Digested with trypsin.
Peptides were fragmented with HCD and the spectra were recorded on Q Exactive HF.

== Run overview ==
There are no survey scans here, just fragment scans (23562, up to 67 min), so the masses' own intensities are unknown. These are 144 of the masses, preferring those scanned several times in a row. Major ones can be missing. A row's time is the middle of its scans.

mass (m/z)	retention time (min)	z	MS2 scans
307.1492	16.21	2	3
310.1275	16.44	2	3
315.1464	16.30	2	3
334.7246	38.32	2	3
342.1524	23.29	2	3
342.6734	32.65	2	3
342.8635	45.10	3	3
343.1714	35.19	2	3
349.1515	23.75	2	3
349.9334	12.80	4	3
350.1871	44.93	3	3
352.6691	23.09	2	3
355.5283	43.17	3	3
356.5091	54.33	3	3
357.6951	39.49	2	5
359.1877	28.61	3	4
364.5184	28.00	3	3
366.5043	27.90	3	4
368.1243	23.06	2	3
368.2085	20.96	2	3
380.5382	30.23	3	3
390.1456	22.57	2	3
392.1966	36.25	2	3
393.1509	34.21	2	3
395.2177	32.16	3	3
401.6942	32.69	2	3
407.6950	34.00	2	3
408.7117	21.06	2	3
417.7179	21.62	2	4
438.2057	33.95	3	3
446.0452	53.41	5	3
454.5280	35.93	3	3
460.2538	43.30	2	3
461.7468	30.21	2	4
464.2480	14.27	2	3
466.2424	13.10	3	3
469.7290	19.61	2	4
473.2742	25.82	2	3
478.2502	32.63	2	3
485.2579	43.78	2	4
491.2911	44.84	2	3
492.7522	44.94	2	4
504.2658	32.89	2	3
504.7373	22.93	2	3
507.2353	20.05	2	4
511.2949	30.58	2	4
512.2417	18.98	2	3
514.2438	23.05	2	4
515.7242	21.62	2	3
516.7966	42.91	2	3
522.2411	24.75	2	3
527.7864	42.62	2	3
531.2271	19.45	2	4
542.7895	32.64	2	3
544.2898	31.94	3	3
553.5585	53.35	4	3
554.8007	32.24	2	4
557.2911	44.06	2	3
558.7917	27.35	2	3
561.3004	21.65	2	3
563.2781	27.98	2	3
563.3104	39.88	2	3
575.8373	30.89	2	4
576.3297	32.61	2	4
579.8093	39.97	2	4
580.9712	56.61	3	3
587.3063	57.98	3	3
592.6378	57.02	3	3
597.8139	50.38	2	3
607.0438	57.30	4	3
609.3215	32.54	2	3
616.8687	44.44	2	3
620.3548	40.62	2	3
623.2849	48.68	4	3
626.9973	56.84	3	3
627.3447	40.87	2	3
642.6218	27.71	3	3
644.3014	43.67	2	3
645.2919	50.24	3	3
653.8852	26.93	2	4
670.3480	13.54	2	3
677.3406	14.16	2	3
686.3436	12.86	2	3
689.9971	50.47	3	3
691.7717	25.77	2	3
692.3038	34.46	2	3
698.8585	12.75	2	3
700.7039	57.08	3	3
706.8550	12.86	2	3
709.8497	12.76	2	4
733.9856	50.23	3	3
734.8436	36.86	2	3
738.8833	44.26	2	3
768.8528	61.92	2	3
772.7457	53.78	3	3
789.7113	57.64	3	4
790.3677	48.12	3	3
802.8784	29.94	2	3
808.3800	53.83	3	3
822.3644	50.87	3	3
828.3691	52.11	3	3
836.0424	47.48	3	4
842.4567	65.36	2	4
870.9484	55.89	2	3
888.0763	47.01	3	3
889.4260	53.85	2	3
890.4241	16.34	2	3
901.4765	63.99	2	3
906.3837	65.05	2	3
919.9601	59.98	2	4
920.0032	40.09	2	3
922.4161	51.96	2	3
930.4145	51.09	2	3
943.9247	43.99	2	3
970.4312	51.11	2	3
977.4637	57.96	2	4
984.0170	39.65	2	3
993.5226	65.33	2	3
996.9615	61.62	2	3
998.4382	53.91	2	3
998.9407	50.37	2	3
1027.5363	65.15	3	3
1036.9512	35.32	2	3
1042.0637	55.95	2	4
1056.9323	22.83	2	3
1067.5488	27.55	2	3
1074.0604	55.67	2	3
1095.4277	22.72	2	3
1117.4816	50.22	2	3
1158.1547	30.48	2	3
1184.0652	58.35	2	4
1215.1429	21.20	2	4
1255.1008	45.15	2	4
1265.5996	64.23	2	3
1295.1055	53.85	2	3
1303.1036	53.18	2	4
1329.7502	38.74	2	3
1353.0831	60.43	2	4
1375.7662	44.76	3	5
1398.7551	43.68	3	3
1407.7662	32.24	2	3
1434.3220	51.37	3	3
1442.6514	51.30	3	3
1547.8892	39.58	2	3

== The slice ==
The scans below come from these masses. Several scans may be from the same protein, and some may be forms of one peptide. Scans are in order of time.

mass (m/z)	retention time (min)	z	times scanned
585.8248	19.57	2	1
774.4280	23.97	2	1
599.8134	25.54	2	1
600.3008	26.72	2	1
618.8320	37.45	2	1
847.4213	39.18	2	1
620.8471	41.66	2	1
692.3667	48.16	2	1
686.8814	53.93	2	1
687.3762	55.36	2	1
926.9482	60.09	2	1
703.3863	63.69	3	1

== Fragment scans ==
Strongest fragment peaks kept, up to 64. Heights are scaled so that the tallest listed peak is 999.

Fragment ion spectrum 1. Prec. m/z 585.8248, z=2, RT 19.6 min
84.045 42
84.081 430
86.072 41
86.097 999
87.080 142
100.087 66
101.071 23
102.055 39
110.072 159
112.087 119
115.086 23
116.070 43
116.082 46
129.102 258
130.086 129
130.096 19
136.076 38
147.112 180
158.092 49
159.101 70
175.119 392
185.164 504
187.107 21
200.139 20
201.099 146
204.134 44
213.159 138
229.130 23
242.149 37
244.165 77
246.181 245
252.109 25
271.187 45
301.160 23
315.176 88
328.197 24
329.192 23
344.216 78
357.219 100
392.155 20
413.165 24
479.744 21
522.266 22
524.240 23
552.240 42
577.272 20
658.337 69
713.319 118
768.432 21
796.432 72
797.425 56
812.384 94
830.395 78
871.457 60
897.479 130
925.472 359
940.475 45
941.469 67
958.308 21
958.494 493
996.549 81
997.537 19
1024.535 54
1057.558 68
Plausible peptides:
#1 LVSGRPGEEVK	0.99
Labelled peaks:
| m/z | ion |
|---|---|
| 84.045 | E-H2O immonium |
| 84.081 | K-NH3 immonium |
| 86.097 | L/I immonium |
| 102.055 | E immonium |
| 112.087 | R-NH3 immonium |
| 129.102 | y1-H2O |
| 130.086 | y1-NH3 |
| 147.112 | y1 |
| 185.164 | a2 |
| 187.107 | VS internal |
| 213.159 | b2 |
| 246.181 | y2 |
| 301.160 | SGR internal |
| 357.219 | b4 |
| 413.165 | PGEE internal |
| 479.744 | y9++ |
| 658.337 | y6 |
| 768.432 | a8 |
| 796.432 | b8 |
| 797.425 | y7-NH3 |
| 871.457 | y8 |
| 897.479 | a9 |
| 925.472 | b9 |
| 940.475 | y9-H2O |
| 941.469 | y9-NH3 |
| 958.494 | y9 |
| 996.549 | a10 |
| 1024.535 | b10 |
| 1057.558 | y10 |

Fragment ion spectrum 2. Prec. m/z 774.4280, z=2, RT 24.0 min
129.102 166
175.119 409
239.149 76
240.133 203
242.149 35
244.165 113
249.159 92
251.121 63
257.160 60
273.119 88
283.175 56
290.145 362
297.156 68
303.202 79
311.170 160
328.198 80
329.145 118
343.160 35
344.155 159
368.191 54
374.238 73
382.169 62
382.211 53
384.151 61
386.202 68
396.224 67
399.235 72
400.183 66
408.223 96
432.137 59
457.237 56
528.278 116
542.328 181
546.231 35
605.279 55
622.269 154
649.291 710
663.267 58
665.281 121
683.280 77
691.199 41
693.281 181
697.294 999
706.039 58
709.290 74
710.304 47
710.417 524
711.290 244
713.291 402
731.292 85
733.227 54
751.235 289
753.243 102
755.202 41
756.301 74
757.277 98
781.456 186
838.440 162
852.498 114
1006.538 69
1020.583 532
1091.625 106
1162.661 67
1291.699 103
Plausible peptides:
#1 KQEAAPAAAPAPAAGVK	0.99
Labelled peaks:
| m/z | ion |
|---|---|
| 129.102 | y1-H2O |
| 239.149 | b2-H2O |
| 240.133 | b2-NH3 |
| 257.160 | b2 |
| 297.156 | PAAG internal |
| 303.202 | y3 |
| 311.170 | AAPA internal |
| 329.145 | QEA internal |
| 368.191 | b3-H2O |
| 374.238 | y4 |
| 386.202 | b3 |
| 396.224 | PAAGV internal |
| 400.183 | QEAA internal |
| 408.223 | PAAAP internal |
| 457.237 | b4 |
| 528.278 | b5 |
| 542.328 | y6 |
| 710.417 | y8 |
| 781.456 | y9 |
| 838.440 | b9 |
| 852.498 | y10 |
| 1006.538 | b11 |
| 1020.583 | y12 |
| 1091.625 | y13 |
| 1162.661 | y14 |
| 1291.699 | y15 |

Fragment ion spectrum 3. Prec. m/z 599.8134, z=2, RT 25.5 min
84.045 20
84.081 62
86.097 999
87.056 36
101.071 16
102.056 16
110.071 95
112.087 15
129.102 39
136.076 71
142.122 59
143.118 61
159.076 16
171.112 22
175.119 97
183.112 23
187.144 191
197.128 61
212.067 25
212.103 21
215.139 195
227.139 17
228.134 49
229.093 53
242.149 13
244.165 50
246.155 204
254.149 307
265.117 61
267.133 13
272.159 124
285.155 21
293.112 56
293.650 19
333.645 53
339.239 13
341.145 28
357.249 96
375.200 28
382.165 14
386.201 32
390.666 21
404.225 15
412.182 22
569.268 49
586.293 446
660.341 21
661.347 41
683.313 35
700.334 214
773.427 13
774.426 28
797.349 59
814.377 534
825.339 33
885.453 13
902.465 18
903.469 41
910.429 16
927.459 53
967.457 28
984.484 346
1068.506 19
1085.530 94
Plausible peptides:
#1 ITGINNPNEAR	0.99
Labelled peaks:
| m/z | ion |
|---|---|
| 84.045 | E-H2O immonium |
| 86.097 | L/I immonium |
| 87.056 | N immonium |
| 102.056 | E immonium |
| 112.087 | R-NH3 immonium |
| 143.118 | GI-CO internal |
| 159.076 | TG internal |
| 171.112 | GI internal |
| 175.119 | y1 |
| 187.144 | a2 |
| 197.128 | b2-H2O |
| 212.103 | NP internal |
| 215.139 | b2 |
| 228.134 | IN internal |
| 229.093 | NN internal |
| 244.165 | a3 |
| 246.155 | y2 |
| 254.149 | b3-H2O |
| 272.159 | b3 |
| 285.155 | GIN internal |
| 293.650 | y5++ |
| 341.145 | PNE internal |
| 375.200 | y3 |
| 386.201 | TGIN internal |
| 412.182 | PNEA internal |
| 569.268 | y5-NH3 |
| 586.293 | y5 |
| 683.313 | y6-NH3 |
| 700.334 | y6 |
| 797.349 | y7-NH3 |
| 814.377 | y7 |
| 910.429 | y8-NH3 |
| 927.459 | y8 |
| 967.457 | y9-NH3 |
| 984.484 | y9 |
| 1068.506 | y10-NH3 |
| 1085.530 | y10 |

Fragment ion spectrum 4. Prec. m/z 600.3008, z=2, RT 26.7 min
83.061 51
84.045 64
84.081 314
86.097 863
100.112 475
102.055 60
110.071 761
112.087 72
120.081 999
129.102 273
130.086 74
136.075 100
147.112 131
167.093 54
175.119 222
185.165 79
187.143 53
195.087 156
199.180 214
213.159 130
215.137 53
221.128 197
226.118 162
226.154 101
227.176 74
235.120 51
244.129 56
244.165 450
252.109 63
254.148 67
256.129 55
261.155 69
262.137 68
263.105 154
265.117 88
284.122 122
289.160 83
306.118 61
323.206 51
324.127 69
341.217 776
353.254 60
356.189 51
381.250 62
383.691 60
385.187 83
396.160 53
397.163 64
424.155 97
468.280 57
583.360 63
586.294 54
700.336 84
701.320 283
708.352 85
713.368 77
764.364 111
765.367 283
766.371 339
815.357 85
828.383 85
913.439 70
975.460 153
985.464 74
Plausible peptides:
#1 ITGINN[+0.9840]PNEAR	0.45
#2 ITGIN[+0.9840]NPNEAR	0.25
#3 anything else	0.30
Localization is not certain.
Labelled peaks for the leading candidate:
| m/z | ion |
|---|---|
| 84.045 | E-H2O immonium |
| 86.097 | L/I immonium |
| 102.055 | E immonium |
| 112.087 | R-NH3 immonium |
| 175.119 | y1 |
| 187.143 | a2 |
| 215.137 | b2 |
| 244.165 | a3 |
| 254.148 | b3-H2O |
| 586.294 | y5 |
| 701.320 | y6 |
| 815.357 | y7 |
| 985.464 | y9 |

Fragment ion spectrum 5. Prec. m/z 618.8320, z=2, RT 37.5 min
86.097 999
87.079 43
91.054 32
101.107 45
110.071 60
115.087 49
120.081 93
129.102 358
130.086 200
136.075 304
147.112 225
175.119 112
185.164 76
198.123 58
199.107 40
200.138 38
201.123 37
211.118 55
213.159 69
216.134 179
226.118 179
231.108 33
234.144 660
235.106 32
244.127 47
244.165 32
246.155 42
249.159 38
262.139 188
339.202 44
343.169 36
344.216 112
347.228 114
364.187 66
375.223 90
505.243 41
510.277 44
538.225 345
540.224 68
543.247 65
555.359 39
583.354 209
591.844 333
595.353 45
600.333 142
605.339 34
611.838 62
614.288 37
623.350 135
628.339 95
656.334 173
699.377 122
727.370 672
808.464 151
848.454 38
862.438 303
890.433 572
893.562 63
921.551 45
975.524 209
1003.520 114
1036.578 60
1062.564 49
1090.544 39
Plausible peptides:
#1 ARDEAIAYLSK	0.99
Labelled peaks:
| m/z | ion |
|---|---|
| 86.097 | L/I immonium |
| 101.107 | K immonium |
| 129.102 | y1-H2O |
| 130.086 | y1-NH3 |
| 136.075 | Y immonium |
| 147.112 | y1 |
| 201.123 | LS internal |
| 211.118 | b2-NH3 |
| 216.134 | y2-H2O |
| 234.144 | y2 |
| 235.106 | AY internal |
| 343.169 | b3 |
| 347.228 | y3 |
| 364.187 | b7++ |
| 543.247 | b5 |
| 628.339 | a6 |
| 656.334 | b6 |
| 699.377 | a7 |
| 727.370 | b7 |
| 862.438 | a8 |
| 890.433 | b8 |
| 975.524 | a9 |
| 1003.520 | b9 |
| 1090.544 | b10 |

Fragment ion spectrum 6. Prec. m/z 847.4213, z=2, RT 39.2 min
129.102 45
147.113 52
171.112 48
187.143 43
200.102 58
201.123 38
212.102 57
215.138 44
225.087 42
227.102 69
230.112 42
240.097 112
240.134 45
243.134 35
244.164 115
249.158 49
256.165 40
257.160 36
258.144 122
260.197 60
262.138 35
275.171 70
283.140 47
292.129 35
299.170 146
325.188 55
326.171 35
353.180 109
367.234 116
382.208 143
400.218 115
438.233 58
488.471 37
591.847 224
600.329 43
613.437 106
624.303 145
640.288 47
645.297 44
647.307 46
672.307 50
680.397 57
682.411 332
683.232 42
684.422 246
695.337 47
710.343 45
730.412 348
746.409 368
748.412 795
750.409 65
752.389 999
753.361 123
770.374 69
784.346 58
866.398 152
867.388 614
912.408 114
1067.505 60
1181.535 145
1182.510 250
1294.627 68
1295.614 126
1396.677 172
Plausible peptides:
#1 VAQTLDSINGGEAYQK	0.99
Labelled peaks:
| m/z | ion |
|---|---|
| 129.102 | y1-H2O |
| 147.113 | y1 |
| 171.112 | b2 |
| 257.160 | y2-H2O |
| 258.144 | y2-NH3 |
| 275.171 | y2 |
| 299.170 | b3 |
| 382.208 | b4-H2O |
| 400.218 | b4 |
| 438.233 | y3 |
| 695.337 | y6 |
| 753.361 | y14-H2O++ |
| 866.398 | y8 |
| 1181.535 | y11 |
| 1294.627 | y12 |

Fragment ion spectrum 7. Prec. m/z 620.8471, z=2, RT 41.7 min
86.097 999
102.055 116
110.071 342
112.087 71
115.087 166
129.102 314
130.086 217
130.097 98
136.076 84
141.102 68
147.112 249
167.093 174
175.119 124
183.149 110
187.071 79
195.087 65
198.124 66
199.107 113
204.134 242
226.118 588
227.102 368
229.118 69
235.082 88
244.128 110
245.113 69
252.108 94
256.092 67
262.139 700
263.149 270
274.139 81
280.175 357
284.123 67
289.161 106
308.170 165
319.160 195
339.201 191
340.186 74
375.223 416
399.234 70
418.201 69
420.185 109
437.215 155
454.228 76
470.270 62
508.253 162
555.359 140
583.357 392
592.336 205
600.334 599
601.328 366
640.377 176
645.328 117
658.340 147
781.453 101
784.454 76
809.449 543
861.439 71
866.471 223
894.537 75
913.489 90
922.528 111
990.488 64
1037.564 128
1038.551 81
Plausible peptides:
#1 [+57.0215]-VVNTLGAPIDGK	0.30
#2 anything else	0.70
Labelled peaks:
| m/z | ion |
|---|---|
| 86.097 | L/I immonium |
| 129.102 | a1 |
| 130.086 | y1-NH3 |
| 147.112 | y1 |
| 204.134 | y2 |
| 226.118 | GAP internal |
| 319.160 | y3 |
| 339.201 | LGAP internal |
| 454.228 | b4-NH3 |
| 600.334 | y6 |
| 781.453 | a8 |
| 809.449 | b8 |
| 894.537 | a9 |
| 922.528 | b9 |
| 1037.564 | b10 |

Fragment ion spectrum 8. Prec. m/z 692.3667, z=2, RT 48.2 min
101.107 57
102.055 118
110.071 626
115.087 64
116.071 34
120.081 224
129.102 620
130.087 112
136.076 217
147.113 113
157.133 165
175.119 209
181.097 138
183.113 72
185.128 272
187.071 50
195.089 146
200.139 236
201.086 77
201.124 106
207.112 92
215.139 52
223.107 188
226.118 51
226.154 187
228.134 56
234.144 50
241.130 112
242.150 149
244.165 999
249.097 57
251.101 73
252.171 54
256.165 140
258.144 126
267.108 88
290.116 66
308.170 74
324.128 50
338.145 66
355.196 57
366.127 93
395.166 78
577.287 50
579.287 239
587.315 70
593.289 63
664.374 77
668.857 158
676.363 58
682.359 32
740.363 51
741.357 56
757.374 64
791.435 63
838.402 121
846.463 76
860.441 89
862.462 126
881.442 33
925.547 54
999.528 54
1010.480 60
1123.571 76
Plausible peptides: none found

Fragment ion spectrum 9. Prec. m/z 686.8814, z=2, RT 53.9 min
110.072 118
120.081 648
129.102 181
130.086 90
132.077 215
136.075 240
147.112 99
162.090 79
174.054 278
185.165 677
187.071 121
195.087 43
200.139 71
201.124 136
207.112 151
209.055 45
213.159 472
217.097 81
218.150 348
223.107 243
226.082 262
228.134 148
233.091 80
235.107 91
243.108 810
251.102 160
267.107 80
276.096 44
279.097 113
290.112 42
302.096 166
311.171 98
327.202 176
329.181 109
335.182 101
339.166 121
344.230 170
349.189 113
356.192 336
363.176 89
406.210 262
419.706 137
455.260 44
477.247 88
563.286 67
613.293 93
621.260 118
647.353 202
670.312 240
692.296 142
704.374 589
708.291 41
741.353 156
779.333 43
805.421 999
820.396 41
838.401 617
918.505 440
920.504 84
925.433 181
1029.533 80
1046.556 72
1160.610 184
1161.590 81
Plausible peptides:
#1 VINQLTGGLAGMAK	0.99
Labelled peaks:
| m/z | ion |
|---|---|
| 129.102 | y1-H2O |
| 130.086 | y1-NH3 |
| 147.112 | y1 |
| 185.165 | a2 |
| 200.139 | y2-H2O |
| 201.124 | y2-NH3 |
| 213.159 | b2 |
| 218.150 | y2 |
| 228.134 | IN internal |
| 243.108 | NQ internal |
| 327.202 | b3 |
| 329.181 | LTGG internal |
| 349.189 | y3 |
| 356.192 | INQ internal |
| 406.210 | y4 |
| 455.260 | b4 |
| 477.247 | y5 |
| 647.353 | y7 |
| 704.374 | y8 |
| 805.421 | y9 |
| 918.505 | y10 |
| 1029.533 | y11-NH3 |
| 1046.556 | y11 |
| 1160.610 | y12 |

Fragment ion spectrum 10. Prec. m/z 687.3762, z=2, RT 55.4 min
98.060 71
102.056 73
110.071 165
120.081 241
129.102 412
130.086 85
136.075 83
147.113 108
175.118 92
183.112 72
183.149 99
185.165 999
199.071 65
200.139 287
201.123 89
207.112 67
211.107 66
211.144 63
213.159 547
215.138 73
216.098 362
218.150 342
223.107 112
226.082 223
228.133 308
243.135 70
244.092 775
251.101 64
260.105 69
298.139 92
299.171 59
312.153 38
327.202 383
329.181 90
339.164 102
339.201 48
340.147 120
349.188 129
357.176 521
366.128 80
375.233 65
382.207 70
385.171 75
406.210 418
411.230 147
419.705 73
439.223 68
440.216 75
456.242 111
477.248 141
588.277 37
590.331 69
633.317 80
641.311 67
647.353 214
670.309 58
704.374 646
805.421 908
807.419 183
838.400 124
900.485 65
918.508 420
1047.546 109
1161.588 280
Relative to scan 9, the neutral mass is about 0.99 Da heavier. Recurring here: scan 9's y2, y3, y4, y5, y7, y8, y9 and y10. Shifted by that mass: that scan's b4 to 456.242, y11 to 1047.546, y12 to 1161.588.
Plausible peptides:
#1 VINQ[+0.9840]LTGGLAGMAK	0.99
Labelled peaks:
| m/z | ion |
|---|---|
| 129.102 | y1-H2O |
| 130.086 | y1-NH3 |
| 147.113 | y1 |
| 185.165 | a2 |
| 200.139 | y2-H2O |
| 201.123 | y2-NH3 |
| 213.159 | b2 |
| 215.138 | LT internal |
| 216.098 | TGG internal |
| 218.150 | y2 |
| 228.133 | IN internal |
| 243.135 | Q[+0.9840]L internal |
| 244.092 | NQ[+0.9840] internal |
| 260.105 | AGM internal |
| 299.171 | GGLA internal |
| 327.202 | b3 |
| 329.181 | LTGG internal |
| 349.188 | y3 |
| 357.176 | INQ[+0.9840] internal |
| 406.210 | y4 |
| 456.242 | b4 |
| 477.248 | y5 |
| 590.331 | y6 |
| 647.353 | y7 |
| 704.374 | y8 |
| 805.421 | y9 |
| 918.508 | y10 |
| 1047.546 | y11 |
| 1161.588 | y12 |

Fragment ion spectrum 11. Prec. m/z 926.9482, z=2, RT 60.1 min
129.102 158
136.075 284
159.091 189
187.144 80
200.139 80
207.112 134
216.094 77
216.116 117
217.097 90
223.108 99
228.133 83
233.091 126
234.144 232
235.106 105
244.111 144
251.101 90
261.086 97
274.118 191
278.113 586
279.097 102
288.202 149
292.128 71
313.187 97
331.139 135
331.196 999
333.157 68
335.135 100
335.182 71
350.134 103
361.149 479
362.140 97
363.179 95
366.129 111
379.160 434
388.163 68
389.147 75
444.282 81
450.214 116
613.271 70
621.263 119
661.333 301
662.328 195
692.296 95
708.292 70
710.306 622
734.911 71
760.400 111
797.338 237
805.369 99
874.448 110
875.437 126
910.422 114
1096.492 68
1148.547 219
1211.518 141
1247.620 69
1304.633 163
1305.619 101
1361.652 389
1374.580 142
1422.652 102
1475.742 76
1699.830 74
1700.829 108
Plausible peptides:
#1 YNTLGGVC[+57.0215]LN[+0.9840]VGC[+57.0215]IPSK	0.98
Labelled peaks:
| m/z | ion |
|---|---|
| 129.102 | y1-H2O |
| 136.075 | Y immonium |
| 228.133 | LGG internal |
| 234.144 | y2 |
| 261.086 | b2-NH3 |
| 278.113 | b2 |
| 313.187 | y3-H2O |
| 331.196 | y3 |
| 361.149 | b3-H2O |
| 379.160 | b3 |
| 389.147 | C[+57.0215]LN[+0.9840] internal |
| 444.282 | y4 |
| 661.333 | y6 |
| 760.400 | y7 |
| 1148.547 | y10 |
| 1247.620 | y11 |
| 1304.633 | y12 |
| 1361.652 | y13 |

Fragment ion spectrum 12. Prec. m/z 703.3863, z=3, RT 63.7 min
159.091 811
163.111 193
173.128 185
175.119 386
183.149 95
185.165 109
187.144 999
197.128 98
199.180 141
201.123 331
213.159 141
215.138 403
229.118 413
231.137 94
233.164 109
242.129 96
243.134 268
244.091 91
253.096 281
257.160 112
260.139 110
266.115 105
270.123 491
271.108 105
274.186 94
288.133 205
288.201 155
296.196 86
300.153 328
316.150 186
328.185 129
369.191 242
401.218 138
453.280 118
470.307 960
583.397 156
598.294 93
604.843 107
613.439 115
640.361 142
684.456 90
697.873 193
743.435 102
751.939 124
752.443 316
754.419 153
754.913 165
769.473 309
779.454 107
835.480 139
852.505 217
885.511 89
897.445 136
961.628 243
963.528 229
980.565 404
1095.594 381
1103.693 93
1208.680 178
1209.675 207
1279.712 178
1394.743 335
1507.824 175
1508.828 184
Plausible peptides: unassigned

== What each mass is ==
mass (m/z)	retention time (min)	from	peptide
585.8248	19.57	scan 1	LVSGRPGEEVK
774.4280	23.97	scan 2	KQEAAPAAAPAPAAGVK
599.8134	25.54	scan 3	ITGINNPNEAR
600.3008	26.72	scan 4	ITGINN[+0.9840]PNEAR (only a guess)
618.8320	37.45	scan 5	ARDEAIAYLSK
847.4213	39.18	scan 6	VAQTLDSINGGEAYQK
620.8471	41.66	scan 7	[+57.0215]-VVNTLGAPIDGK (only a guess)
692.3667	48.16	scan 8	unknown
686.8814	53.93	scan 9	VINQLTGGLAGMAK
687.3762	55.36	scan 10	VINQ[+0.9840]LTGGLAGMAK
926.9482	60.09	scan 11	YNTLGGVC[+57.0215]LN[+0.9840]VGC[+57.0215]IPSK
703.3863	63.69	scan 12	unknown